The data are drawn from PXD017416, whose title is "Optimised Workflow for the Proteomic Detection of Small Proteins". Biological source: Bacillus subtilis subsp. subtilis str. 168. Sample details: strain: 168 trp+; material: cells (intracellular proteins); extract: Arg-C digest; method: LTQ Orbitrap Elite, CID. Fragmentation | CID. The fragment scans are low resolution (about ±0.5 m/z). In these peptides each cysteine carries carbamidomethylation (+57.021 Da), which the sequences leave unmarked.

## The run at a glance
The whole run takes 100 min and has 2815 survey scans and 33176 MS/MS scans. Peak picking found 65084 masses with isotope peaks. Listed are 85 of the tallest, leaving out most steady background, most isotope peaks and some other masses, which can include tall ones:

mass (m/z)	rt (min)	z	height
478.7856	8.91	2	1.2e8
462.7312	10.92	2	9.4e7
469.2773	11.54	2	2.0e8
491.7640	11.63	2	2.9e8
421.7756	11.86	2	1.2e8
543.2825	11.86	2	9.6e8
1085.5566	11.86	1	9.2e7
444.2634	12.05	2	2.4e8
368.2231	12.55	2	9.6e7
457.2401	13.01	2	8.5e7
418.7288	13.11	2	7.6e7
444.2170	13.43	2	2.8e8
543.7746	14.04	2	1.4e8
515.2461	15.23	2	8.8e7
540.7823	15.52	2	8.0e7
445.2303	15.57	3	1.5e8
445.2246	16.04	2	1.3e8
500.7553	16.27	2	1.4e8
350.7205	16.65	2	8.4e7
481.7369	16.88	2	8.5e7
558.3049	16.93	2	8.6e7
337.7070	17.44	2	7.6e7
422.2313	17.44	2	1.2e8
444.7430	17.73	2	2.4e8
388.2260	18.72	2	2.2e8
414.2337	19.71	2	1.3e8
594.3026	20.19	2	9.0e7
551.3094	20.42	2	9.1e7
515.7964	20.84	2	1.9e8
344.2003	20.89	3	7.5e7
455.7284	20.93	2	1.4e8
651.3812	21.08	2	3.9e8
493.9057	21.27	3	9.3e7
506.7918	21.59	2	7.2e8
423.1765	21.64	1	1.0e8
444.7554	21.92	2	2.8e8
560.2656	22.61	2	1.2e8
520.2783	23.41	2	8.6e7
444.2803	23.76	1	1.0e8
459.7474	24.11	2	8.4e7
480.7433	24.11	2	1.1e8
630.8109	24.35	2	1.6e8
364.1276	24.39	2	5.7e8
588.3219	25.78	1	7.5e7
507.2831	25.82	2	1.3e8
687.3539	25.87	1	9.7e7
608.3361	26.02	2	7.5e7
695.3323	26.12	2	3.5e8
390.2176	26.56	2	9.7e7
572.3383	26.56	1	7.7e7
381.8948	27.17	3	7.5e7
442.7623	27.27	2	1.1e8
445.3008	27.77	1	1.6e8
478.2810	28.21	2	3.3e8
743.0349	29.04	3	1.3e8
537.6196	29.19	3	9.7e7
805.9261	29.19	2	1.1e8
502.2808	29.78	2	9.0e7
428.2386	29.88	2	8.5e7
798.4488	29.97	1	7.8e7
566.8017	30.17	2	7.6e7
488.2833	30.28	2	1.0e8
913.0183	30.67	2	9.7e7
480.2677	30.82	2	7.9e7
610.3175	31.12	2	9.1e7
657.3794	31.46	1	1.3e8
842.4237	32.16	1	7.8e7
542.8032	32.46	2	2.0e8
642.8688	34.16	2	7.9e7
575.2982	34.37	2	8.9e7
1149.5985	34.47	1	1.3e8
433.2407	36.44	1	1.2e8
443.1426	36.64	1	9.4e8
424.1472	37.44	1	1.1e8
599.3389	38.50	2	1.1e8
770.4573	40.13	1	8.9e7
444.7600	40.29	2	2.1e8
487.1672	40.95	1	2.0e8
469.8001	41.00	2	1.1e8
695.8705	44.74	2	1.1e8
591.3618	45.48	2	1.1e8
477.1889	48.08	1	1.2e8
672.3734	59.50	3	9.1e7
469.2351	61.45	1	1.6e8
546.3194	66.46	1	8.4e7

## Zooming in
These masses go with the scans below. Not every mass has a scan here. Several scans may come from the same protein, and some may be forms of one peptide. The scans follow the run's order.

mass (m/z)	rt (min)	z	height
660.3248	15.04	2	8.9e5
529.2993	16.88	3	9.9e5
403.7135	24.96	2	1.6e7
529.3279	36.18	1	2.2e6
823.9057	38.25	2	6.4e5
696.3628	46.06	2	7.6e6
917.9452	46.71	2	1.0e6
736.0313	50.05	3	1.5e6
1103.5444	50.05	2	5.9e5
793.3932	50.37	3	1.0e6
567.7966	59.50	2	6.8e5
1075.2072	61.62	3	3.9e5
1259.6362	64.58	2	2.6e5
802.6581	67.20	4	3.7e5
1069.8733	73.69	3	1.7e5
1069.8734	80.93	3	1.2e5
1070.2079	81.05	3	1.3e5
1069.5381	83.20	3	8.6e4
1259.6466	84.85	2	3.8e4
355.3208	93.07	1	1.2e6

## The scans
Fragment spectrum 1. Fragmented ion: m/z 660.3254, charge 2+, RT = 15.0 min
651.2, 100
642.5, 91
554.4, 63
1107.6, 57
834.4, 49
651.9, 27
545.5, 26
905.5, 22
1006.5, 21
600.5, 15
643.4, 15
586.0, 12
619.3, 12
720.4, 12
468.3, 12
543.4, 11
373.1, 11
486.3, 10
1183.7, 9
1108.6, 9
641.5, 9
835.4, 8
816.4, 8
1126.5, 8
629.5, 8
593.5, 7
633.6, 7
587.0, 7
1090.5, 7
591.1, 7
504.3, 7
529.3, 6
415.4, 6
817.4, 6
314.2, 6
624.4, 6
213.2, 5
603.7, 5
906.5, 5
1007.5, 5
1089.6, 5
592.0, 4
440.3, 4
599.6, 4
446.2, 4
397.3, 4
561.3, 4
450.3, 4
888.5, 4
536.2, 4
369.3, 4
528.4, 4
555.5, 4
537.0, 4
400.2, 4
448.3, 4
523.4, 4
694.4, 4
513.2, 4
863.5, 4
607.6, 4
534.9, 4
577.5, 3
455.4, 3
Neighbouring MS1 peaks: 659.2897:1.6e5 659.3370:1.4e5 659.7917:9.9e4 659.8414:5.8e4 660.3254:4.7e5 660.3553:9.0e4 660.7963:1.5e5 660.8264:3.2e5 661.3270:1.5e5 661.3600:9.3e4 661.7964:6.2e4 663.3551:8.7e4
Sequence: IVTTANTDEEAR, 0.99
Source protein: Large ribosomal subunit protein uL5 (rplE, P12877)
Matched peaks:
651.2, 100 precursor-H2O++
642.5, 91 none
554.4, 63 y10++
1107.6, 57 y10
834.4, 49 y7
651.9, 27 none
545.5, 26 y10-H2O++
905.5, 22 y8
1006.5, 21 y9
600.5, 15 b6
643.4, 15 none
586.0, 12 none
619.3, 12 y5
720.4, 12 y6
468.3, 12 b5-H2O
543.4, 11 none
373.1, 11 none
486.3, 10 b5
1183.7, 9 none
1108.6, 9 y10 13C
641.5, 9 none
835.4, 8 y7 13C
816.4, 8 b8
1126.5, 8 none
629.5, 8 none
593.5, 7 none
633.6, 7 none
587.0, 7 none
1090.5, 7 y10-NH3
591.1, 7 none
504.3, 7 y4
529.3, 6 none
415.4, 6 b4
817.4, 6 none
314.2, 6 b3
624.4, 6 none
213.2, 5 b2
603.7, 5 none
906.5, 5 y8 13C
1007.5, 5 y9 13C
1089.6, 5 y10-H2O
592.0, 4 none
440.3, 4 none
599.6, 4 none
446.2, 4 none
397.3, 4 b4-H2O
561.3, 4 none
450.3, 4 none
888.5, 4 y8-NH3
536.2, 4 none
369.3, 4 none
528.4, 4 none
555.5, 4 none
537.0, 4 none
400.2, 4 none
448.3, 4 none
523.4, 4 none
694.4, 4 none
513.2, 4 none
863.5, 4 none
607.6, 4 none
534.9, 4 none
577.5, 3 none
455.4, 3 none

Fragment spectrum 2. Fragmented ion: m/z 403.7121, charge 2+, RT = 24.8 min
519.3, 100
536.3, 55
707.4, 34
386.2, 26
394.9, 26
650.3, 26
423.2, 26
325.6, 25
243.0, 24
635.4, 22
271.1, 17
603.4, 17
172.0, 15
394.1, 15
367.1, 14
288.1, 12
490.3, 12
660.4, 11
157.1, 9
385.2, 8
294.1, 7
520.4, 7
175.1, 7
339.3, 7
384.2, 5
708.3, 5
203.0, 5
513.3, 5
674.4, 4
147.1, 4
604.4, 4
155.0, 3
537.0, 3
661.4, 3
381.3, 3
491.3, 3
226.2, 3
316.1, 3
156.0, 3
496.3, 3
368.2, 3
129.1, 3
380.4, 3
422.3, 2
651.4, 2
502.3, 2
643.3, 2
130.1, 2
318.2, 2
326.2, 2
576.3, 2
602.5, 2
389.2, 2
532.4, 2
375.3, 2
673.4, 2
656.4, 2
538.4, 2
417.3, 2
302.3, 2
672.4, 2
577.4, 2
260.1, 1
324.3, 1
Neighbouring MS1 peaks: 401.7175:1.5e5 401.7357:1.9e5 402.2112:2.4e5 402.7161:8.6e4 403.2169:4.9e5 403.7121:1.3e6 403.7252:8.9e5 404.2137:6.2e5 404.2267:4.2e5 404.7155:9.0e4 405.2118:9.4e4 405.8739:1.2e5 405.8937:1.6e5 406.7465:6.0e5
Sequence: VGMPFQK, 0.95
Source protein: Large ribosomal subunit protein uL5 (rplE, P12877)
Matched peaks:
519.3, 100 y4
536.3, 55 none
707.4, 34 y6
386.2, 26 none
394.9, 26 precursor-H2O++
650.3, 26 y5
423.2, 26 none
325.6, 25 y5++
243.0, 24 none
635.4, 22 none
271.1, 17 b3-NH3
603.4, 17 none
172.0, 15 none
394.1, 15 none
367.1, 14 b4-H2O
288.1, 12 b3
490.3, 12 none
660.4, 11 b6
157.1, 9 b2
385.2, 8 b4
294.1, 7 none
520.4, 7 y4 13C
175.1, 7 none
339.3, 7 none
384.2, 5 none
708.3, 5 y6 13C
203.0, 5 none
513.3, 5 none
674.4, 4 none
147.1, 4 y1
604.4, 4 none
155.0, 3 none
537.0, 3 none
661.4, 3 b6 13C
381.3, 3 none
491.3, 3 none
226.2, 3 none
316.1, 3 none
156.0, 3 none
496.3, 3 none
368.2, 3 b4-H2O 13C
129.1, 3 none
380.4, 3 none
422.3, 2 y3
651.4, 2 y5 13C
502.3, 2 y4-NH3
643.3, 2 b6-NH3
130.1, 2 none
318.2, 2 none
326.2, 2 none
576.3, 2 none
602.5, 2 none
389.2, 2 none
532.4, 2 none
375.3, 2 none
673.4, 2 none
656.4, 2 none
538.4, 2 none
417.3, 2 none
302.3, 2 none
672.4, 2 none
577.4, 2 none
260.1, 1 none
324.3, 1 none

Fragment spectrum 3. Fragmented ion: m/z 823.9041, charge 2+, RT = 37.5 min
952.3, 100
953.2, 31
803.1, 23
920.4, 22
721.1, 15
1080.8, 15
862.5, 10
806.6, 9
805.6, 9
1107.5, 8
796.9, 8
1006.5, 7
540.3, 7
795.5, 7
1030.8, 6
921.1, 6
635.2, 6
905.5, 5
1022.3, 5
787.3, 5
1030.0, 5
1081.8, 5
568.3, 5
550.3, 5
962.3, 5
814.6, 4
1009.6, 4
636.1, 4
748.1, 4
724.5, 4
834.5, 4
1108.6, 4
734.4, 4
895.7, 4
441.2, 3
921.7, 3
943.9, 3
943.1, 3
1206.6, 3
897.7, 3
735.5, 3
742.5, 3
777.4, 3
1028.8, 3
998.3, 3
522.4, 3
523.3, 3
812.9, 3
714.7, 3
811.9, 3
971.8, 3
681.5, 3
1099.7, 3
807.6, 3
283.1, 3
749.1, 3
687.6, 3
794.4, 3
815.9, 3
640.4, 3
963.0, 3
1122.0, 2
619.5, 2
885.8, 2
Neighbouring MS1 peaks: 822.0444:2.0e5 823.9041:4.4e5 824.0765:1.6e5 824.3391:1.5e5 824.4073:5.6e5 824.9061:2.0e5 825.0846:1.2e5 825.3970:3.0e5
Relative to scan 1, the neutral mass is about 327.16 Da heavier. The peaks in common include that scan's y5, y7, y8, y9 and y10. Shifted by that mass: that scan's b2 to 540.3 (b5 here), b4 to 742.5 (b7 here).
Sequence: DIVIVTTANTDEEAR, 0.80; alternatively something else, 0.20
Source protein: Large ribosomal subunit protein uL5 (rplE, P12877), if the peptide is right
Matched peaks:
952.3, 100 none
953.2, 31 none
803.1, 23 none
920.4, 22 none
721.1, 15 none
1080.8, 15 none
862.5, 10 none
806.6, 9 none
805.6, 9 none
1107.5, 8 y10
796.9, 8 none
1006.5, 7 y9
540.3, 7 b5
795.5, 7 b8-H2O
1030.8, 6 none
921.1, 6 none
635.2, 6 none
905.5, 5 y8
1022.3, 5 none
787.3, 5 none
1030.0, 5 none
1081.8, 5 none
568.3, 5 none
550.3, 5 none
962.3, 5 none
814.6, 4 none
1009.6, 4 none
636.1, 4 none
748.1, 4 none
724.5, 4 b7-H2O
834.5, 4 y7
1108.6, 4 y10 13C
734.4, 4 none
895.7, 4 none
441.2, 3 none
921.7, 3 none
943.9, 3 none
943.1, 3 none
1206.6, 3 y11
897.7, 3 none
735.5, 3 none
742.5, 3 b7
777.4, 3 none
1028.8, 3 b10
998.3, 3 none
522.4, 3 b5-H2O
523.3, 3 none
812.9, 3 none
714.7, 3 none
811.9, 3 none
971.8, 3 none
681.5, 3 none
1099.7, 3 none
807.6, 3 none
283.1, 3 none
749.1, 3 none
687.6, 3 none
794.4, 3 none
815.9, 3 none
640.4, 3 none
963.0, 3 none
1122.0, 2 none
619.5, 2 y5
885.8, 2 none

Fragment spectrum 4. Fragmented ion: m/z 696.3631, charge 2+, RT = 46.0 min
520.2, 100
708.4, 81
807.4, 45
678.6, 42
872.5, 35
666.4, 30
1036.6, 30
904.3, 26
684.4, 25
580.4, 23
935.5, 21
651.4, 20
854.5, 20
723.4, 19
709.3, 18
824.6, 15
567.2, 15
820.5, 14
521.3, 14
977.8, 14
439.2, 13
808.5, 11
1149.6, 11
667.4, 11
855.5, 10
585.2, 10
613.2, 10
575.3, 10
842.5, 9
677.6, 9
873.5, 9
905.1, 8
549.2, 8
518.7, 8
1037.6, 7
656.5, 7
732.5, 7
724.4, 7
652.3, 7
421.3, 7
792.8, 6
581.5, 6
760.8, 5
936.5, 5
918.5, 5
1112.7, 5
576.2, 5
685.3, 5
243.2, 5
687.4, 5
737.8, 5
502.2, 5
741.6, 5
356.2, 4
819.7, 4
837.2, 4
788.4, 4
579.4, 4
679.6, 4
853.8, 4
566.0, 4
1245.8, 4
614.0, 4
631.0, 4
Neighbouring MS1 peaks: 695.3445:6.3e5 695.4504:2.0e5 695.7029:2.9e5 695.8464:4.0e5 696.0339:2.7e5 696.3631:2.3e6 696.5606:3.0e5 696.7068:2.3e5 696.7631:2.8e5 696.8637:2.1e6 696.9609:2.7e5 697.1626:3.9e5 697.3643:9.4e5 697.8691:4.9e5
Sequence: ELLTQVGMPFQ[+0.9840]K, 0.95
Source protein: Large ribosomal subunit protein uL5 (rplE, P12877)
Matched peaks:
520.2, 100 y4
708.4, 81 y6
807.4, 45 y7
678.6, 42 none
872.5, 35 b8
666.4, 30 b6-H2O
1036.6, 30 y9
904.3, 26 none
684.4, 25 b6
580.4, 23 none
935.5, 21 y8
651.4, 20 y5
854.5, 20 b8-H2O
723.4, 19 b7-H2O
709.3, 18 y6 13C
824.6, 15 none
567.2, 15 b5-H2O
820.5, 14 none
521.3, 14 y4 13C
977.8, 14 none
439.2, 13 b4-H2O
808.5, 11 y7 13C
1149.6, 11 y10
667.4, 11 none
855.5, 10 none
585.2, 10 b5
613.2, 10 none
575.3, 10 y10++
842.5, 9 none
677.6, 9 none
873.5, 9 b8 13C
905.1, 8 none
549.2, 8 none
518.7, 8 y9++
1037.6, 7 y9 13C
656.5, 7 none
732.5, 7 none
724.4, 7 none
652.3, 7 y5 13C
421.3, 7 none
792.8, 6 none
581.5, 6 none
760.8, 5 none
936.5, 5 y8 13C
918.5, 5 y8-NH3
1112.7, 5 none
576.2, 5 none
685.3, 5 b6 13C
243.2, 5 b2
687.4, 5 precursor-H2O++
737.8, 5 none
502.2, 5 none
741.6, 5 b7
356.2, 4 b3
819.7, 4 none
837.2, 4 none
788.4, 4 none
579.4, 4 none
679.6, 4 none
853.8, 4 none
566.0, 4 none
1245.8, 4 none
614.0, 4 none
631.0, 4 none

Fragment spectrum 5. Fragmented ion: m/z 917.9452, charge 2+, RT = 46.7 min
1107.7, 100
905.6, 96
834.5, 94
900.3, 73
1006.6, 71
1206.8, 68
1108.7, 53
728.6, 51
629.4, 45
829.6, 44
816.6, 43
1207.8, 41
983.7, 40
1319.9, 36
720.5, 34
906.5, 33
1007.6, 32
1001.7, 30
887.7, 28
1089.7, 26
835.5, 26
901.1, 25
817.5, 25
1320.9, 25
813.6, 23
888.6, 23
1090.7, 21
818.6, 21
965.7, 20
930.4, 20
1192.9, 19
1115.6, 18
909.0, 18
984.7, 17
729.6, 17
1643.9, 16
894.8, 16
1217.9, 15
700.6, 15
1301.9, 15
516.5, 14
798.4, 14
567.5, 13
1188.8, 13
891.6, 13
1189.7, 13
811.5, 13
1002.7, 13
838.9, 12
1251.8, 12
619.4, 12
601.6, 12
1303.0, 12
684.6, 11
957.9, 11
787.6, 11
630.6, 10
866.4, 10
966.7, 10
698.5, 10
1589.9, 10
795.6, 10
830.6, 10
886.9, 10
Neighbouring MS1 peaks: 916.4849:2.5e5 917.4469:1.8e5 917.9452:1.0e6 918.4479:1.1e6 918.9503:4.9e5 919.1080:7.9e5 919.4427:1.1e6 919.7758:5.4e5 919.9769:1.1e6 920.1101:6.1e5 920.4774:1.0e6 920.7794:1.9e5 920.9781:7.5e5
Compared with scan 1, this peptide measures about 515.24 Da heavier. The peaks in common include scan 1's y5, y6, y7, y8, y9 and y10. Shifted by that mass: scan 1's b2 to 728.6 (b7 here), b3 to 829.6 (b8 here), b5 to 1001.7 (b10 here), b6 to 1115.6 (b11 here).
Sequence: GMDIVIVTTANTDEEAR, 0.99
Source protein: Large ribosomal subunit protein uL5 (rplE, P12877)
Matched peaks:
1107.7, 100 y10
905.6, 96 y8
834.5, 94 y7
900.3, 73 none
1006.6, 71 y9
1206.8, 68 y11
1108.7, 53 y10 13C
728.6, 51 b7
629.4, 45 b6
829.6, 44 b8
816.6, 43 none
1207.8, 41 y11 13C
983.7, 40 b10-H2O
1319.9, 36 y12
720.5, 34 y6
906.5, 33 y8 13C
1007.6, 32 y9 13C
1001.7, 30 b10
887.7, 28 none
1089.7, 26 none
835.5, 26 y7 13C
901.1, 25 none
817.5, 25 none
1320.9, 25 y12 13C
813.6, 23 none
888.6, 23 none
1090.7, 21 none
818.6, 21 none
965.7, 20 none
930.4, 20 none
1192.9, 19 none
1115.6, 18 b11
909.0, 18 precursor-H2O++
984.7, 17 b10-H2O 13C
729.6, 17 b7 13C
1643.9, 16 b16-NH3
894.8, 16 none
1217.9, 15 none
700.6, 15 a7
1301.9, 15 none
516.5, 14 b5
798.4, 14 none
567.5, 13 none
1188.8, 13 a12 or y11-H2O
891.6, 13 none
1189.7, 13 none
811.5, 13 b8-H2O
1002.7, 13 b10 13C
838.9, 12 none
1251.8, 12 none
619.4, 12 y5
601.6, 12 none
1303.0, 12 none
684.6, 11 none
957.9, 11 none
787.6, 11 none
630.6, 10 b6 13C
866.4, 10 none
966.7, 10 none
698.5, 10 none
1589.9, 10 b15
795.6, 10 none
830.6, 10 b8 13C
886.9, 10 none

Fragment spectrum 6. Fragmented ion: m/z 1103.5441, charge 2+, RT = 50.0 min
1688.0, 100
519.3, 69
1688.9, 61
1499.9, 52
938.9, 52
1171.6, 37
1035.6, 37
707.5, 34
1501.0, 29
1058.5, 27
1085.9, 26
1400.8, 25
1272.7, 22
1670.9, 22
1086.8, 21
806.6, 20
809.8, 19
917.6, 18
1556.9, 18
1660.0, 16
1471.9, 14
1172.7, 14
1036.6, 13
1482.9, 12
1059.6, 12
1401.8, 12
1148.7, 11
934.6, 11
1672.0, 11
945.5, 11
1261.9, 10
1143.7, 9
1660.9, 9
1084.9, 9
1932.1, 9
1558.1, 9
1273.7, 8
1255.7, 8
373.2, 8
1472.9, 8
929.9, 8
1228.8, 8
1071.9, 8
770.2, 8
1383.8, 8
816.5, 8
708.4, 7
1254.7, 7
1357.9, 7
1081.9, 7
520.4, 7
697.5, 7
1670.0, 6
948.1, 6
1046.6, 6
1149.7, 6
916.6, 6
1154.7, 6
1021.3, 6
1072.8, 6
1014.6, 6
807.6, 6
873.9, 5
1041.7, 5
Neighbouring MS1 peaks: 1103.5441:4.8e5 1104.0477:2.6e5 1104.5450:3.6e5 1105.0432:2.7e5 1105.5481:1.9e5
Relative to scan 2, the neutral mass is about 1399.66 Da heavier. Shared peaks include scan 2's y4 and y6. Shifted by that mass: scan 2's b2 to 1556.9 (b14 here), b3 to 1688.0 (b15 here).
Sequence: NTDEEARELLTQVGMPFQK, 0.99
Source protein: Large ribosomal subunit protein uL5 (rplE, P12877)
Matched peaks:
1688.0, 100 b15
519.3, 69 y4
1688.9, 61 b15 13C
1499.9, 52 b13
938.9, 52 y16++
1171.6, 37 b10
1035.6, 37 y9
707.5, 34 y6
1501.0, 29 b13 13C
1058.5, 27 b9
1085.9, 26 none
1400.8, 25 b12
1272.7, 22 b11
1670.9, 22 b15-NH3
1086.8, 21 none
806.6, 20 y7
809.8, 19 y14++
917.6, 18 y8-NH3
1556.9, 18 b14
1660.0, 16 a15
1471.9, 14 none
1172.7, 14 b10 13C
1036.6, 13 y9 13C
1482.9, 12 b13-NH3
1059.6, 12 b9 13C
1401.8, 12 b12 13C
1148.7, 11 y10
934.6, 11 y8
1672.0, 11 b15-NH3 13C
945.5, 11 b8
1261.9, 10 y11
1143.7, 9 a10
1660.9, 9 none
1084.9, 9 none
1932.1, 9 b17
1558.1, 9 b14 13C
1273.7, 8 b11 13C
1255.7, 8 b11-NH3
373.2, 8 none
1472.9, 8 none
929.9, 8 none
1228.8, 8 none
1071.9, 8 none
770.2, 8 none
1383.8, 8 b12-NH3
816.5, 8 b7
708.4, 7 y6 13C
1254.7, 7 b11-H2O
1357.9, 7 none
1081.9, 7 none
520.4, 7 y4 13C
697.5, 7 none
1670.0, 6 b15-H2O
948.1, 6 none
1046.6, 6 y18++
1149.7, 6 y10 13C
916.6, 6 y8-H2O
1154.7, 6 b10-NH3
1021.3, 6 none
1072.8, 6 none
1014.6, 6 none
807.6, 6 y7 13C
873.9, 5 none
1041.7, 5 b9-NH3

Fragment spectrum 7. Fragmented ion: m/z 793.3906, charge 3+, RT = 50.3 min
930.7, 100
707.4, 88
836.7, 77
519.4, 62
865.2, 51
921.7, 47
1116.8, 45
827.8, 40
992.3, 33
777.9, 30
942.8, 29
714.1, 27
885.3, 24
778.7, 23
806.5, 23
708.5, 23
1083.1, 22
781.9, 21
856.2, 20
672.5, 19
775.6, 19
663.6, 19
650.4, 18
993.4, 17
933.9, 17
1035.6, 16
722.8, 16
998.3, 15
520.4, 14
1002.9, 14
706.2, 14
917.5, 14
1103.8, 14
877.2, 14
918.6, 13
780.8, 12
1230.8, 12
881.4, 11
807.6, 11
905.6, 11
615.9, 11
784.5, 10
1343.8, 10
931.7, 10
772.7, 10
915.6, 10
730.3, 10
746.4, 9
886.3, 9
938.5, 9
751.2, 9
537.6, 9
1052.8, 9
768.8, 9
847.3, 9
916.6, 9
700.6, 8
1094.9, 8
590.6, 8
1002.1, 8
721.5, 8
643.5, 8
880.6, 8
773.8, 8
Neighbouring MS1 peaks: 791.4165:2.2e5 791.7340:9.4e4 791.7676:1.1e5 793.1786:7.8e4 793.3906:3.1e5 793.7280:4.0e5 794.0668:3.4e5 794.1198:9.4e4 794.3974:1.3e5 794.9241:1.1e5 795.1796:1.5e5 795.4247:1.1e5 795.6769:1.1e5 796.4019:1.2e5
Compared with scan 6, this peptide measures about 172.08 Da heavier. Shared peaks include that scan's y4, y6, y7, y9 and y16++. Shifted by that mass: scan 6's b9 to 1230.8 (b11 here), b10 to 1343.8 (b12 here).
Sequence: TANTDEEARELLTQVGMPFQK, 0.99
Source protein: Large ribosomal subunit protein uL5 (rplE, P12877)
Matched peaks:
930.7, 100 b17++
707.4, 88 y6
836.7, 77 b15++
519.4, 62 y4
865.2, 51 b16++
921.7, 47 b17-H2O++
1116.8, 45 b20++
827.8, 40 none
992.3, 33 none
777.9, 30 b14-H2O++
942.8, 29 none
714.1, 27 none
885.3, 24 none
778.7, 23 none
806.5, 23 y7
708.5, 23 y6 13C
1083.1, 22 none
781.9, 21 none
856.2, 20 none
672.5, 19 b12++
775.6, 19 none
663.6, 19 none
650.4, 18 y5
993.4, 17 none
933.9, 17 none
1035.6, 16 y9
722.8, 16 none
998.3, 15 none
520.4, 14 y4 13C
1002.9, 14 none
706.2, 14 none
917.5, 14 y8-NH3
1103.8, 14 y19++
877.2, 14 none
918.6, 13 none
780.8, 12 none
1230.8, 12 b11
881.4, 11 none
807.6, 11 y7 13C
905.6, 11 none
615.9, 11 b11++
784.5, 10 none
1343.8, 10 b12
931.7, 10 none
772.7, 10 none
915.6, 10 none
730.3, 10 none
746.4, 9 none
886.3, 9 none
938.5, 9 y16++
751.2, 9 none
537.6, 9 none
1052.8, 9 b19++
768.8, 9 none
847.3, 9 none
916.6, 9 none
700.6, 8 none
1094.9, 8 none
590.6, 8 none
1002.1, 8 none
721.5, 8 none
643.5, 8 none
880.6, 8 none
773.8, 8 none

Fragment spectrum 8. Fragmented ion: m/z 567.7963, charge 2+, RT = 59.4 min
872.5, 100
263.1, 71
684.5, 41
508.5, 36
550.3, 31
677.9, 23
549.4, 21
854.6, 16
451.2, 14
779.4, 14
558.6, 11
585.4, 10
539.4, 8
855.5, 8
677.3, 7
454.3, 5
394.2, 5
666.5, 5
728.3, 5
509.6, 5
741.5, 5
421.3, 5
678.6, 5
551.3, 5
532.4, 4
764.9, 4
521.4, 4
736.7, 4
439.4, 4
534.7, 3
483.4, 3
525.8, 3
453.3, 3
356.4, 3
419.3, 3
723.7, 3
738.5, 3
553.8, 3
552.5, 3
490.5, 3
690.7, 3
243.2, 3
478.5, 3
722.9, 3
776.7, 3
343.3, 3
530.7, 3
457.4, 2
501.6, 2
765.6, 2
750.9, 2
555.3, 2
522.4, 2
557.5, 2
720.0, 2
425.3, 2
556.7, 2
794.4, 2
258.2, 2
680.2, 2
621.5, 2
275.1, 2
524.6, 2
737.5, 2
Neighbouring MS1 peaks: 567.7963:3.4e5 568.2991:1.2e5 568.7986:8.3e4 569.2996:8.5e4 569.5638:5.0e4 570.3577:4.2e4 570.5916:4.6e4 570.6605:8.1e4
Compared with scan 4, the neutral mass is about 257.13 Da lighter. The peaks in common include that scan's b2, b3, b5, b6, b7 and b8. Shifted by that mass: scan 4's y4 to 263.1 (y2 here), y5 to 394.2 (y3 here), y6 to 451.2 (y4 here), y7 to 550.3 (y5 here), y9 to 779.4 (y7 here).
Sequence: ELLTQVGMPF, 0.99
Source protein: Large ribosomal subunit protein uL5 (rplE, P12877)
Matched peaks:
872.5, 100 b8
263.1, 71 y2
684.5, 41 b6
508.5, 36 none
550.3, 31 y5
677.9, 23 none
549.4, 21 none
854.6, 16 b8-H2O
451.2, 14 y4
779.4, 14 y7
558.6, 11 precursor-H2O++
585.4, 10 b5
539.4, 8 none
855.5, 8 none
677.3, 7 none
454.3, 5 none
394.2, 5 y3
666.5, 5 b6-H2O
728.3, 5 none
509.6, 5 none
741.5, 5 b7
421.3, 5 none
678.6, 5 none
551.3, 5 y5 13C
532.4, 4 none
764.9, 4 none
521.4, 4 none
736.7, 4 none
439.4, 4 b4-H2O
534.7, 3 none
483.4, 3 none
525.8, 3 none
453.3, 3 none
356.4, 3 b3
419.3, 3 none
723.7, 3 none
738.5, 3 none
553.8, 3 none
552.5, 3 none
490.5, 3 none
690.7, 3 none
243.2, 3 b2
478.5, 3 none
722.9, 3 none
776.7, 3 none
343.3, 3 none
530.7, 3 none
457.4, 2 b4
501.6, 2 none
765.6, 2 none
750.9, 2 none
555.3, 2 none
522.4, 2 none
557.5, 2 none
720.0, 2 none
425.3, 2 none
556.7, 2 none
794.4, 2 none
258.2, 2 none
680.2, 2 none
621.5, 2 none
275.1, 2 none
524.6, 2 none
737.5, 2 none

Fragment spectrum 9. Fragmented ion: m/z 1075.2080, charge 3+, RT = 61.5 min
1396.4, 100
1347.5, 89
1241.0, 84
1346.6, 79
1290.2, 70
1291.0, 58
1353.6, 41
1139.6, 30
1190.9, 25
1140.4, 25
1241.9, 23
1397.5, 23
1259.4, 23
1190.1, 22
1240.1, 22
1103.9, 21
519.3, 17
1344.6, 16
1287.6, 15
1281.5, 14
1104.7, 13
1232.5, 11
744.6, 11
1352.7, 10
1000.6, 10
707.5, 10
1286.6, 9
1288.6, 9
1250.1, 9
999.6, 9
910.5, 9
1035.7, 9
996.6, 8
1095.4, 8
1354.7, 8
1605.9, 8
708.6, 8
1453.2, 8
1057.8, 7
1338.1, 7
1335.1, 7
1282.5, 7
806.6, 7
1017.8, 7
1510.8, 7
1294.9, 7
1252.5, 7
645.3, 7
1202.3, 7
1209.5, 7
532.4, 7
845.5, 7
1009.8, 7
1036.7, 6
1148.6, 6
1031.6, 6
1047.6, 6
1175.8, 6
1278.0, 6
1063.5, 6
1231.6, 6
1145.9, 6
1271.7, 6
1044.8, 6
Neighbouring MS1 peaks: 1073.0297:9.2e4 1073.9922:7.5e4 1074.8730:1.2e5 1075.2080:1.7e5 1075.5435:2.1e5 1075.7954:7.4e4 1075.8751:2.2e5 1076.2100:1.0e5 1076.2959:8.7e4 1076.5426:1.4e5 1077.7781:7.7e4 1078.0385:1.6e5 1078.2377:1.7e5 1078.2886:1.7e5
Sequence: GM[+15.9949]DIVIVTTANTDEEARELLTQ[+0.9840]VGMPFQK, 0.40; alternatively GM[+15.9949]DIVIVTTAN[+0.9840]TDEEARELLTQVGMPFQK, 0.35; alternatively something else, 0.25
Source protein: Large ribosomal subunit protein uL5 (rplE, P12877), if the peptide is right
Matched peaks, assuming the first:
1396.4, 100 y25++
1347.5, 89 b13
1241.0, 84 y22++
1346.6, 79 y24++
1290.2, 70 y23++
1291.0, 58 none
1353.6, 41 b25++
1139.6, 30 y20++
1190.9, 25 none
1140.4, 25 none
1241.9, 23 none
1397.5, 23 none
1259.4, 23 b23++
1190.1, 22 y21++
1240.1, 22 none
1103.9, 21 y19++
519.3, 17 y4
1344.6, 16 b25-NH3++ or b25-H2O++
1287.6, 15 b24++
1281.5, 14 none
1104.7, 13 none
1232.5, 11 b12
744.6, 11 b7
1352.7, 10 none
1000.6, 10 none
707.5, 10 y6
1286.6, 9 none
1288.6, 9 none
1250.1, 9 b23-H2O++
999.6, 9 b10-H2O
910.5, 9 none
1035.7, 9 none
996.6, 8 y17++
1095.4, 8 none
1354.7, 8 none
1605.9, 8 none
708.6, 8 none
1453.2, 8 none
1057.8, 7 none
1338.1, 7 none
1335.1, 7 none
1282.5, 7 none
806.6, 7 y7
1017.8, 7 none
1510.8, 7 none
1294.9, 7 none
1252.5, 7 none
645.3, 7 b6
1202.3, 7 none
1209.5, 7 b22++
532.4, 7 b5
845.5, 7 b8
1009.8, 7 none
1036.7, 6 none
1148.6, 6 none
1031.6, 6 none
1047.6, 6 none
1175.8, 6 none
1278.0, 6 none
1063.5, 6 none
1231.6, 6 y22-H2O++
1145.9, 6 none
1271.7, 6 none
1044.8, 6 none

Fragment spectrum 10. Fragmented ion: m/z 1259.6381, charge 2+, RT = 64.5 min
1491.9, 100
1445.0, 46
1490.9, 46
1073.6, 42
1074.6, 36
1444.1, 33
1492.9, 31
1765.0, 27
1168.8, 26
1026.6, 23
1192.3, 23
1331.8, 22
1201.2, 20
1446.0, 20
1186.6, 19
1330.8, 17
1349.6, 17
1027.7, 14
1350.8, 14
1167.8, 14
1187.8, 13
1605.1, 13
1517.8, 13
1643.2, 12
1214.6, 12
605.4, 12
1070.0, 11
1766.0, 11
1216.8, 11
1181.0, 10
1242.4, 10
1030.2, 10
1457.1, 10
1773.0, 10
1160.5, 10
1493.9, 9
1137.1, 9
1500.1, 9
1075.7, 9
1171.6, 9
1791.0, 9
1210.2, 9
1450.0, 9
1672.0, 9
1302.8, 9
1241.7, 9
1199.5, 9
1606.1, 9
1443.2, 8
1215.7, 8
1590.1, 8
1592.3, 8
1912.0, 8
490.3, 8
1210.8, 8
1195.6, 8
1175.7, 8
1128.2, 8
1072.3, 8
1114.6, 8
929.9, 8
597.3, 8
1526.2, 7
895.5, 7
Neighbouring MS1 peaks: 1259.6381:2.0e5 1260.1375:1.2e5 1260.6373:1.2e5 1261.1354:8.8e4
Compared with scan 5, this peptide measures about 683.39 Da heavier. Shifted by that mass: that scan's y5 to 1302.8 (y11 here), y7 to 1517.8 (y13 here), y10 to 1791.0 (y16 here).
Sequence: GMDIVIVTTANTDEEARELLTQV, 0.85; alternatively something else, 0.15
Source protein: Large ribosomal subunit protein uL5 (rplE, P12877)
Matched peaks:
1491.9, 100 none
1445.0, 46 none
1490.9, 46 none
1073.6, 42 none
1074.6, 36 none
1444.1, 33 none
1492.9, 31 none
1765.0, 27 none
1168.8, 26 none
1026.6, 23 none
1192.3, 23 none
1331.8, 22 b13
1201.2, 20 b22++
1446.0, 20 none
1186.6, 19 none
1330.8, 17 none
1349.6, 17 none
1027.7, 14 none
1350.8, 14 none
1167.8, 14 none
1187.8, 13 none
1605.1, 13 none
1517.8, 13 y13
1643.2, 12 none
1214.6, 12 none
605.4, 12 none
1070.0, 11 none
1766.0, 11 none
1216.8, 11 b12
1181.0, 10 none
1242.4, 10 none
1030.2, 10 b19++
1457.1, 10 none
1773.0, 10 y16-H2O
1160.5, 10 none
1493.9, 9 none
1137.1, 9 b21++
1500.1, 9 none
1075.7, 9 none
1171.6, 9 none
1791.0, 9 y16
1210.2, 9 none
1450.0, 9 none
1672.0, 9 y15-H2O
1302.8, 9 y11
1241.7, 9 none
1199.5, 9 none
1606.1, 9 none
1443.2, 8 none
1215.7, 8 none
1590.1, 8 none
1592.3, 8 none
1912.0, 8 none
490.3, 8 none
1210.8, 8 none
1195.6, 8 none
1175.7, 8 none
1128.2, 8 b21-H2O++
1072.3, 8 none
1114.6, 8 none
929.9, 8 y8
597.3, 8 none
1526.2, 7 none
895.5, 7 none

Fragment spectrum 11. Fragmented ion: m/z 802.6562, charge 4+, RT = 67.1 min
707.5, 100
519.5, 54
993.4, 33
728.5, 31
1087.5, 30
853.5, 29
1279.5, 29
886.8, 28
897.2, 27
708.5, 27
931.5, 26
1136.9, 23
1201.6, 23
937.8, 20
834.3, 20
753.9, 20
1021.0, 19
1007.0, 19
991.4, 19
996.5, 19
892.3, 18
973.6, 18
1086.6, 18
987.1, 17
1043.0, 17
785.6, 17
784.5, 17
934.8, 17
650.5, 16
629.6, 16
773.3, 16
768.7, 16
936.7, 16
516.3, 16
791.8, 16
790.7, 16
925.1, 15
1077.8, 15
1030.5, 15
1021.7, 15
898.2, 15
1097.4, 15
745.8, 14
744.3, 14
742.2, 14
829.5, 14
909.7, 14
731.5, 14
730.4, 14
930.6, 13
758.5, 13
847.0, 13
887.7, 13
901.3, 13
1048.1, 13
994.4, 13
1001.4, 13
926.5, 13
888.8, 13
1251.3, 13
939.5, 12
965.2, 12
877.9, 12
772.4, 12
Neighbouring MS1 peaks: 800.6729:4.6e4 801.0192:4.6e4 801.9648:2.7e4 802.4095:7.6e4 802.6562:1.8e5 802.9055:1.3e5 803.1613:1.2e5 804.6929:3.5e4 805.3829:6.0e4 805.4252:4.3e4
Sequence: GMDIVIVTTANTDEEAR[+0.9840]ELLTQVGMPFQK, 0.30; alternatively GMDIVIVTTANTDEEARELLTQVGMPFQK selected as M+1, 0.25; alternatively GMDIVIVTTANTDEEARELLTQ[+0.9840]VGMPFQK, 0.25; alternatively GMDIVIVTTAN[+0.9840]TDEEARELLTQVGMPFQK, 0.10
Source protein: Large ribosomal subunit protein uL5 (rplE, P12877)
Matched peaks, assuming the first:
707.5, 100 y6
519.5, 54 y4
993.4, 33 none
728.5, 31 b7
1087.5, 30 b20++
853.5, 29 none
1279.5, 29 none
886.8, 28 none
897.2, 27 none
708.5, 27 y6 13C
931.5, 26 none
1136.9, 23 none
1201.6, 23 none
937.8, 20 none
834.3, 20 none
753.9, 20 none
1021.0, 19 none
1007.0, 19 none
991.4, 19 none
996.5, 19 none
892.3, 18 none
973.6, 18 none
1086.6, 18 none
987.1, 17 none
1043.0, 17 none
785.6, 17 none
784.5, 17 none
934.8, 17 y8
650.5, 16 y5
629.6, 16 b6
773.3, 16 none
768.7, 16 none
936.7, 16 none
516.3, 16 b5
791.8, 16 none
790.7, 16 none
925.1, 15 none
1077.8, 15 none
1030.5, 15 none
1021.7, 15 none
898.2, 15 none
1097.4, 15 none
745.8, 14 none
744.3, 14 none
742.2, 14 none
829.5, 14 b8
909.7, 14 b17++
731.5, 14 none
730.4, 14 none
930.6, 13 b9
758.5, 13 none
847.0, 13 none
887.7, 13 none
901.3, 13 none
1048.1, 13 none
994.4, 13 none
1001.4, 13 none
926.5, 13 none
888.8, 13 none
1251.3, 13 b23++
939.5, 12 none
965.2, 12 none
877.9, 12 none
772.4, 12 none

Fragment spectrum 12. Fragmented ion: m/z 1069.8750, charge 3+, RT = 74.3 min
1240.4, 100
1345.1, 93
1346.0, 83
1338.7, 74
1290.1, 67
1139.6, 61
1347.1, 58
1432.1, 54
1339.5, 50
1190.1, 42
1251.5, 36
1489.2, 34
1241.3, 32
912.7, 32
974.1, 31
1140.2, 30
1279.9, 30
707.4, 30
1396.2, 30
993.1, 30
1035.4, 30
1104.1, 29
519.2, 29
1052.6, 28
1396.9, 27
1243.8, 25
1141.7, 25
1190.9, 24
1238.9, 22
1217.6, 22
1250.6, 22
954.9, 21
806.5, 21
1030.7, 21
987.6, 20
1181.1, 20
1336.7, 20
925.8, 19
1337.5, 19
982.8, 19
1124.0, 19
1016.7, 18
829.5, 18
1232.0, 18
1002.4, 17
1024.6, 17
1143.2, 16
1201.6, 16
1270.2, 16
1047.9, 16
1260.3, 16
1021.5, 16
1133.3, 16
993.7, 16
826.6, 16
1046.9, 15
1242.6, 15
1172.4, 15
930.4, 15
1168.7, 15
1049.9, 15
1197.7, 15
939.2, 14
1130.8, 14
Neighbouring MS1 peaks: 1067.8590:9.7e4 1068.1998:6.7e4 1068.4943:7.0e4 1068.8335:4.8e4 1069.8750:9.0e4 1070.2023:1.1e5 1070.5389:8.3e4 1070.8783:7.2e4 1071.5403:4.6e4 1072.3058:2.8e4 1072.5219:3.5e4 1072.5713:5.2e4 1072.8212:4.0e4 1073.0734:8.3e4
Compared with scan 7, the neutral mass is about 829.45 Da heavier. Recurring here: that scan's y4, y6, y7, y9 and y19++. Shifted by that mass, divided by the ion's charge: that scan's b11++ to 1030.7 (b19++ here), b15++ to 1251.5 (b23++ here), b16++ to 1279.9 (b24++ here), b17++ to 1345.1 (b25++ here).
Sequence: GMDIVIVTTAN[+0.9840]TDEEARELLTQVGMPFQK, 0.75; alternatively something else, 0.25
Source protein: Large ribosomal subunit protein uL5 (rplE, P12877), if the peptide is right
Matched peaks:
1240.4, 100 y22++
1345.1, 93 b25++
1346.0, 83 none
1338.7, 74 none
1290.1, 67 y23++
1139.6, 61 y20++
1347.1, 58 none
1432.1, 54 none
1339.5, 50 none
1190.1, 42 y21++
1251.5, 36 b23++
1489.2, 34 none
1241.3, 32 none
912.7, 32 none
974.1, 31 b18++
1140.2, 30 none
1279.9, 30 b24++
707.4, 30 y6
1396.2, 30 y25++
993.1, 30 none
1035.4, 30 y9
1104.1, 29 y19++
519.2, 29 y4
1052.6, 28 none
1396.9, 27 none
1243.8, 25 none
1141.7, 25 none
1190.9, 24 none
1238.9, 22 none
1217.6, 22 b12
1250.6, 22 none
954.9, 21 none
806.5, 21 y7
1030.7, 21 b19++
987.6, 20 none
1181.1, 20 none
1336.7, 20 none
925.8, 19 none
1337.5, 19 none
982.8, 19 none
1124.0, 19 none
1016.7, 18 none
829.5, 18 b8
1232.0, 18 none
1002.4, 17 none
1024.6, 17 none
1143.2, 16 none
1201.6, 16 b22++
1270.2, 16 none
1047.9, 16 none
1260.3, 16 none
1021.5, 16 none
1133.3, 16 none
993.7, 16 none
826.6, 16 none
1046.9, 15 y18++
1242.6, 15 none
1172.4, 15 none
930.4, 15 b9
1168.7, 15 none
1049.9, 15 none
1197.7, 15 none
939.2, 14 none
1130.8, 14 none

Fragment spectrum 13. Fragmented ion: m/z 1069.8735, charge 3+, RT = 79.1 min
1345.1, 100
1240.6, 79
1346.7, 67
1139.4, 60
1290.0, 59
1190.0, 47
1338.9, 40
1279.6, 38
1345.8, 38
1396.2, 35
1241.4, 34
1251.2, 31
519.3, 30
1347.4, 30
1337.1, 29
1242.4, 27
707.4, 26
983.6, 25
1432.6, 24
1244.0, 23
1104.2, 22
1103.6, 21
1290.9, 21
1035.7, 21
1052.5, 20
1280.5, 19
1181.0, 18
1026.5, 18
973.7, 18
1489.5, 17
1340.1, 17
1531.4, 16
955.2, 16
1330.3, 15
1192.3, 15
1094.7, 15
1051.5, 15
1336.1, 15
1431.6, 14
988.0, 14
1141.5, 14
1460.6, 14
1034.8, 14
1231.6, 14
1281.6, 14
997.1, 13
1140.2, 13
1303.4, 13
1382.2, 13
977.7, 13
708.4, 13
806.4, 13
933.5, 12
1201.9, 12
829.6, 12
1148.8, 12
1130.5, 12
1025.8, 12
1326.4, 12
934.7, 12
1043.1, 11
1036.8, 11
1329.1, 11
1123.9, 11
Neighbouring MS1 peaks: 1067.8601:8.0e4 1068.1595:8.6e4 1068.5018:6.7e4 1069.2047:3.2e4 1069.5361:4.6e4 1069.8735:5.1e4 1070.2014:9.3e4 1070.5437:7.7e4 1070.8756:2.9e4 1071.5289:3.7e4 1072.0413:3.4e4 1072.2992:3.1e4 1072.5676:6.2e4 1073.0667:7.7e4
Against scan 7, the neutral mass is about 829.45 Da heavier. Recurring here: scan 7's y4, y6, y7, y9 and y19++. Shifted by that mass, divided by the ion's charge: that scan's b15++ to 1251.2 (b23++ here), b16++ to 1279.6 (b24++ here), b17++ to 1345.1 (b25++ here), b20++ to 1531.4 (b28++ here).
Sequence: GMDIVIVTTAN[+0.9840]TDEEARELLTQVGMPFQK, 0.80; alternatively something else, 0.20
Source protein: Large ribosomal subunit protein uL5 (rplE, P12877), if the peptide is right
Matched peaks:
1345.1, 100 b25++
1240.6, 79 y22++
1346.7, 67 y24++
1139.4, 60 y20++
1290.0, 59 y23++
1190.0, 47 y21++
1338.9, 40 none
1279.6, 38 b24++
1345.8, 38 none
1396.2, 35 y25++
1241.4, 34 none
1251.2, 31 b23++
519.3, 30 y4
1347.4, 30 none
1337.1, 29 none
1242.4, 27 none
707.4, 26 y6
983.6, 25 none
1432.6, 24 none
1244.0, 23 none
1104.2, 22 y19++
1103.6, 21 none
1290.9, 21 none
1035.7, 21 y9
1052.5, 20 none
1280.5, 19 none
1181.0, 18 none
1026.5, 18 none
973.7, 18 none
1489.5, 17 none
1340.1, 17 none
1531.4, 16 b28++
955.2, 16 none
1330.3, 15 none
1192.3, 15 none
1094.7, 15 none
1051.5, 15 none
1336.1, 15 none
1431.6, 14 none
988.0, 14 none
1141.5, 14 none
1460.6, 14 none
1034.8, 14 none
1231.6, 14 none
1281.6, 14 none
997.1, 13 none
1140.2, 13 none
1303.4, 13 none
1382.2, 13 none
977.7, 13 none
708.4, 13 y6 13C
806.4, 13 y7
933.5, 12 none
1201.9, 12 b22++
829.6, 12 b8
1148.8, 12 y10
1130.5, 12 y10-H2O or y20-H2O++
1025.8, 12 none
1326.4, 12 none
934.7, 12 none
1043.1, 11 none
1036.8, 11 y9 13C
1329.1, 11 none
1123.9, 11 none

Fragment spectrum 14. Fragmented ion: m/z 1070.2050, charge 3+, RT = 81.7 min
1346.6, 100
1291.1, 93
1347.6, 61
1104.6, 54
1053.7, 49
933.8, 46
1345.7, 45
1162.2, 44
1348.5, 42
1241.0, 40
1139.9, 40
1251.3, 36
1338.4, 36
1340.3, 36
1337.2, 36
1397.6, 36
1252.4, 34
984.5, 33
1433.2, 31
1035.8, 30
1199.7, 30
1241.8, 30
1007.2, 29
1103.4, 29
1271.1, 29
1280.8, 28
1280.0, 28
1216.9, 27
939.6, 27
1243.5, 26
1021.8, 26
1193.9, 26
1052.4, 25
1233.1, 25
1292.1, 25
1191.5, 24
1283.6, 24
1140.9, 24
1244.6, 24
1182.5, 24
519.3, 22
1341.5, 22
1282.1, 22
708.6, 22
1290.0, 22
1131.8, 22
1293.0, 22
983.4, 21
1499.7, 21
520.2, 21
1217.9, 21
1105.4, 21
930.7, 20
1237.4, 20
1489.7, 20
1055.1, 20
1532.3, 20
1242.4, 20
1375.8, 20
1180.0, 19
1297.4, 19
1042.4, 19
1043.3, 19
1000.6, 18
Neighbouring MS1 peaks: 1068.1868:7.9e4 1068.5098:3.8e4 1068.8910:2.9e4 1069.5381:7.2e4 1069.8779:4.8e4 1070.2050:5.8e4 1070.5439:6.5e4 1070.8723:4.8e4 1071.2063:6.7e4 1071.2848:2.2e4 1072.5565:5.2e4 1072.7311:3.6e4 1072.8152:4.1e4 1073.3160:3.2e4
Sequence: GMDIVIVTTANTDEEARELLTQ[+0.9840]VGMPFQ[+0.9840]K, 0.45; alternatively GMDIVIVTTANTDEEARELLTQ[+0.9840]VGMPFQK selected as M+1, 0.15; alternatively GMDIVIVTTAN[+0.9840]TDEEARELLTQ[+0.9840]VGMPFQK, 0.15; alternatively GMDIVIVTTANTDEEARELLTQVGMPFQ[+0.9840]K selected as M+1, 0.05; alternatively something else, 0.20
Source protein: Large ribosomal subunit protein uL5 (rplE, P12877), if the peptide is right
Matched peaks, assuming the first:
1346.6, 100 none
1291.1, 93 y23++
1347.6, 61 none
1104.6, 54 y19++
1053.7, 49 none
933.8, 46 none
1345.7, 45 none
1162.2, 44 none
1348.5, 42 none
1241.0, 40 y22++
1139.9, 40 y20++
1251.3, 36 b23++
1338.4, 36 none
1340.3, 36 none
1337.2, 36 none
1397.6, 36 none
1252.4, 34 none
984.5, 33 none
1433.2, 31 none
1035.8, 30 none
1199.7, 30 b12-NH3
1241.8, 30 none
1007.2, 29 none
1103.4, 29 none
1271.1, 29 none
1280.8, 28 none
1280.0, 28 b24++
1216.9, 27 none
939.6, 27 y16++
1243.5, 26 none
1021.8, 26 none
1193.9, 26 none
1052.4, 25 none
1233.1, 25 none
1292.1, 25 none
1191.5, 24 none
1283.6, 24 none
1140.9, 24 none
1244.6, 24 none
1182.5, 24 none
519.3, 22 y9++
1341.5, 22 none
1282.1, 22 none
708.6, 22 y6
1290.0, 22 none
1131.8, 22 none
1293.0, 22 none
983.4, 21 none
1499.7, 21 none
520.2, 21 none
1217.9, 21 none
1105.4, 21 none
930.7, 20 b9 or y16-H2O++
1237.4, 20 none
1489.7, 20 none
1055.1, 20 none
1532.3, 20 none
1242.4, 20 none
1375.8, 20 none
1180.0, 19 none
1297.4, 19 none
1042.4, 19 none
1043.3, 19 none
1000.6, 18 none

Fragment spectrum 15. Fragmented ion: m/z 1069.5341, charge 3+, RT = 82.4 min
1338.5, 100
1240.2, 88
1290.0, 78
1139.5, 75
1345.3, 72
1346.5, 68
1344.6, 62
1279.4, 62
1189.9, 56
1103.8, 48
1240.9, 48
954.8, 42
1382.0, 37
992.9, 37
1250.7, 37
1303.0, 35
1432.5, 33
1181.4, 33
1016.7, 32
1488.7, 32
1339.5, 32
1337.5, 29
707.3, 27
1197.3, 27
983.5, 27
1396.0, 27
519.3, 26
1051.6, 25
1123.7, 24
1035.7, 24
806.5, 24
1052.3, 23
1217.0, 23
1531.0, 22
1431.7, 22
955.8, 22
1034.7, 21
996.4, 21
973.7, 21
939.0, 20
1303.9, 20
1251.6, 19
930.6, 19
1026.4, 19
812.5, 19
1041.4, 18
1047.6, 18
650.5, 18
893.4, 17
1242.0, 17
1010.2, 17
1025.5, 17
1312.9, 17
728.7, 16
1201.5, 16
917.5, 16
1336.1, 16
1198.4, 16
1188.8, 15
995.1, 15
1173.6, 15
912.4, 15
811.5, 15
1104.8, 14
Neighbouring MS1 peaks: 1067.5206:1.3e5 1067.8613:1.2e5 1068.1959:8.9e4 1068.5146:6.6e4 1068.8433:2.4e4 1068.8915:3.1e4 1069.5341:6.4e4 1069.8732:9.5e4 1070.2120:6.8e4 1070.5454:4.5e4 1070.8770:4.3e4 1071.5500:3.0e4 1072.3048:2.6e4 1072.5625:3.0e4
Compared with scan 7, this peptide measures about 828.43 Da heavier. The peaks in common include scan 7's y4, y5, y6, y7, y9, y16++ and y19++. Moved by the same mass, divided by the ion's charge: that scan's b15++ to 1250.7 (b23++ here), b16++ to 1279.4 (b24++ here), b17++ to 1344.6 (b25++ here), b20++ to 1531.0 (b28++ here).
Sequence: GMDIVIVTTANTDEEARELLTQVGMPFQK, 0.99
Source protein: Large ribosomal subunit protein uL5 (rplE, P12877)
Matched peaks:
1338.5, 100 none
1240.2, 88 y22++
1290.0, 78 y23++
1139.5, 75 y20++
1345.3, 72 none
1346.5, 68 none
1344.6, 62 b25++
1279.4, 62 b24++
1189.9, 56 y21++
1103.8, 48 y19++
1240.9, 48 none
954.8, 42 none
1382.0, 37 none
992.9, 37 none
1250.7, 37 b23++
1303.0, 35 none
1432.5, 33 none
1181.4, 33 none
1016.7, 32 none
1488.7, 32 none
1339.5, 32 none
1337.5, 29 none
707.3, 27 y6
1197.3, 27 none
983.5, 27 b10-H2O
1396.0, 27 y25++
519.3, 26 y4
1051.6, 25 none
1123.7, 24 none
1035.7, 24 y9
806.5, 24 y7
1052.3, 23 none
1217.0, 23 none
1531.0, 22 b28++
1431.7, 22 none
955.8, 22 none
1034.7, 21 none
996.4, 21 y17++
973.7, 21 b18++
939.0, 20 y16++
1303.9, 20 none
1251.6, 19 none
930.6, 19 b9
1026.4, 19 none
812.5, 19 none
1041.4, 18 none
1047.6, 18 none
650.5, 18 y5
893.4, 17 none
1242.0, 17 none
1010.2, 17 none
1025.5, 17 none
1312.9, 17 none
728.7, 16 none
1201.5, 16 b22++
917.5, 16 y8-NH3
1336.1, 16 none
1198.4, 16 none
1188.8, 15 none
995.1, 15 none
1173.6, 15 none
912.4, 15 b9-H2O
811.5, 15 b8-H2O
1104.8, 14 none

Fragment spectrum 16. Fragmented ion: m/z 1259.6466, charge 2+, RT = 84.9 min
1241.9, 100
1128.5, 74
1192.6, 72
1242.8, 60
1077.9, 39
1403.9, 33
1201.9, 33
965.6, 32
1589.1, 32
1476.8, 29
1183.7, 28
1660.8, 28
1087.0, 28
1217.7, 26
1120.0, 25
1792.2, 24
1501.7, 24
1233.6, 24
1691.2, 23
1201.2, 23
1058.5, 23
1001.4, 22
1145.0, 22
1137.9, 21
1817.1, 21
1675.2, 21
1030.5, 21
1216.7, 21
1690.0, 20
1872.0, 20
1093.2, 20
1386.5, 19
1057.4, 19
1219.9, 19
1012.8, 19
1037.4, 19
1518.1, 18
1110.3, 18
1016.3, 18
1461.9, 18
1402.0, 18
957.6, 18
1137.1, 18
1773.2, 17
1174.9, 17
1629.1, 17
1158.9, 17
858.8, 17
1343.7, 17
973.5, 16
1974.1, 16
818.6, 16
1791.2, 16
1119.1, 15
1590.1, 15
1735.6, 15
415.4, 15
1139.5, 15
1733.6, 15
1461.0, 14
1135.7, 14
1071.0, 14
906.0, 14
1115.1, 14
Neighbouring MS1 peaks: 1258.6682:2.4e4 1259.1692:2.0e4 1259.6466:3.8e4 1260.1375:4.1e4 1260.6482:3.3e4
The same precursor as scan 10, but 20 min later. The peaks in common include scan 10's b12, b22++ and y16.
Sequence: GMDIVIVTTANTDEEARELLTQV, 0.99
Source protein: Large ribosomal subunit protein uL5 (rplE, P12877)
Matched peaks:
1241.9, 100 none
1128.5, 74 none
1192.6, 72 none
1242.8, 60 none
1077.9, 39 none
1403.9, 33 y12
1201.9, 33 none
965.6, 32 none
1589.1, 32 y14
1476.8, 29 none
1183.7, 28 none
1660.8, 28 b16
1087.0, 28 none
1217.7, 26 none
1120.0, 25 none
1792.2, 24 none
1501.7, 24 none
1233.6, 24 none
1691.2, 23 none
1201.2, 23 b22++
1058.5, 23 y9
1001.4, 22 none
1145.0, 22 none
1137.9, 21 none
1817.1, 21 b17
1675.2, 21 none
1030.5, 21 none
1216.7, 21 b12
1690.0, 20 y15
1872.0, 20 y17-H2O
1093.2, 20 none
1386.5, 19 none
1057.4, 19 none
1219.9, 19 none
1012.8, 19 none
1037.4, 19 none
1518.1, 18 none
1110.3, 18 none
1016.3, 18 none
1461.9, 18 none
1402.0, 18 none
957.6, 18 none
1137.1, 18 none
1773.2, 17 none
1174.9, 17 none
1629.1, 17 none
1158.9, 17 none
858.8, 17 y7
1343.7, 17 none
973.5, 16 a10 or b18++
1974.1, 16 none
818.6, 16 none
1791.2, 16 y16
1119.1, 15 none
1590.1, 15 y14 13C
1735.6, 15 none
415.4, 15 none
1139.5, 15 none
1733.6, 15 none
1461.0, 14 b14
1135.7, 14 none
1071.0, 14 none
906.0, 14 none
1115.1, 14 none

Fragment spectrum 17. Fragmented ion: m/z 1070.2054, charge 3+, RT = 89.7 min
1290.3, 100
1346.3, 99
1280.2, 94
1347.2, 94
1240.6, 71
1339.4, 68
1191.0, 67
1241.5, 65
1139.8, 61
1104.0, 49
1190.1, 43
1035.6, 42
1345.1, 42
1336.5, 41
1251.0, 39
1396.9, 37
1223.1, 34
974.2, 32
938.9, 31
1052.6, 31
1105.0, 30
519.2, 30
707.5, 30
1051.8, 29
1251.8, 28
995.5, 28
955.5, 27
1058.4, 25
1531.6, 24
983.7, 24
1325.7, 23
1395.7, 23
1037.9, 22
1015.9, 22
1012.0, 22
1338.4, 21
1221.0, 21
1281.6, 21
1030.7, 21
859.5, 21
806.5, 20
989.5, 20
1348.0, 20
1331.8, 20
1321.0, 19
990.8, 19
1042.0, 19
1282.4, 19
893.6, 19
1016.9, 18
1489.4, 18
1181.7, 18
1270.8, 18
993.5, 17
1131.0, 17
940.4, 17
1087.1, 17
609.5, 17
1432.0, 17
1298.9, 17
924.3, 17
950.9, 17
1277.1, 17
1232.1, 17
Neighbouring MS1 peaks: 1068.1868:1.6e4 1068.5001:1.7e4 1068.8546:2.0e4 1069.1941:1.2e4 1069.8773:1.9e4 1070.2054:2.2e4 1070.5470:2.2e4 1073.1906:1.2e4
Sequence: GMDIVIVTTAN[+0.9840]TDEEARELLTQVGMPFQK selected as M+1, 0.90
Source protein: Large ribosomal subunit protein uL5 (rplE, P12877)
Matched peaks:
1290.3, 100 y23++
1346.3, 99 none
1280.2, 94 none
1347.2, 94 none
1240.6, 71 y22++
1339.4, 68 none
1191.0, 67 none
1241.5, 65 none
1139.8, 61 y20++
1104.0, 49 y19++
1190.1, 43 y21++
1035.6, 42 y9
1345.1, 42 b25++
1336.5, 41 none
1251.0, 39 b23++
1396.9, 37 none
1223.1, 34 none
974.2, 32 b18++
938.9, 31 y16++
1052.6, 31 none
1105.0, 30 none
519.2, 30 y4
707.5, 30 y6
1051.8, 29 none
1251.8, 28 none
995.5, 28 none
955.5, 27 none
1058.4, 25 none
1531.6, 24 b28++
983.7, 24 none
1325.7, 23 none
1395.7, 23 none
1037.9, 22 none
1015.9, 22 none
1012.0, 22 none
1338.4, 21 none
1221.0, 21 none
1281.6, 21 none
1030.7, 21 b19++
859.5, 21 none
806.5, 20 y7
989.5, 20 none
1348.0, 20 none
1331.8, 20 none
1321.0, 19 none
990.8, 19 none
1042.0, 19 none
1282.4, 19 none
893.6, 19 none
1016.9, 18 none
1489.4, 18 none
1181.7, 18 none
1270.8, 18 b24-H2O++
993.5, 17 none
1131.0, 17 none
940.4, 17 none
1087.1, 17 b20++
609.5, 17 none
1432.0, 17 none
1298.9, 17 none
924.3, 17 none
950.9, 17 none
1277.1, 17 none
1232.1, 17 none

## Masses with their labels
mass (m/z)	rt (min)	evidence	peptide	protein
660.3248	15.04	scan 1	IVTTANTDEEAR	rplE
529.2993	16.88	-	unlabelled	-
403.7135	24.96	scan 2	VGMPFQK	rplE
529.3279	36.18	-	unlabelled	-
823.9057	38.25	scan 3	DIVIVTTANTDEEAR (uncertain)	rplE, if the peptide is right
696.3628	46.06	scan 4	ELLTQVGMPFQ[+0.9840]K	rplE
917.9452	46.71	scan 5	GMDIVIVTTANTDEEAR	rplE
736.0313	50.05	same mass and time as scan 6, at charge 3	NTDEEARELLTQVGMPFQK	rplE
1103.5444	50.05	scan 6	NTDEEARELLTQVGMPFQK	rplE
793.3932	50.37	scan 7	TANTDEEARELLTQVGMPFQK	rplE
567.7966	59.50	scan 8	ELLTQVGMPF	rplE
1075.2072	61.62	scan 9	GM[+15.9949]DIVIVTTANTDEEARELLTQ[+0.9840]VGMPFQK (only a guess)	rplE, if the peptide is right
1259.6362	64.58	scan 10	GMDIVIVTTANTDEEARELLTQV	rplE
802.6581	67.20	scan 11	GMDIVIVTTANTDEEAR[+0.9840]ELLTQVGMPFQK (modification uncertain)	rplE
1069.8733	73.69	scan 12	GMDIVIVTTAN[+0.9840]TDEEARELLTQVGMPFQK (uncertain)	rplE, if the peptide is right
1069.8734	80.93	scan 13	GMDIVIVTTAN[+0.9840]TDEEARELLTQVGMPFQK (uncertain)	rplE, if the peptide is right
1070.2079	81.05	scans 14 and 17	GMDIVIVTTAN[+0.9840]TDEEARELLTQVGMPFQK selected as M+1	rplE
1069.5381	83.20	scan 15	GMDIVIVTTANTDEEARELLTQVGMPFQK	rplE
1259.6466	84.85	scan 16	GMDIVIVTTANTDEEARELLTQV	rplE
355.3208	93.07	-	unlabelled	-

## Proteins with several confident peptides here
- Scans 1, 2, 4, 5, 6, 7, 8, 10, 11, 15, 16 and 17: 9 peptides of Large ribosomal subunit protein uL5 (rplE, P12877). These scans cover residues 151-179 of its 179 residues. Scans 3, 9, 12, 13 and 14 may belong here too.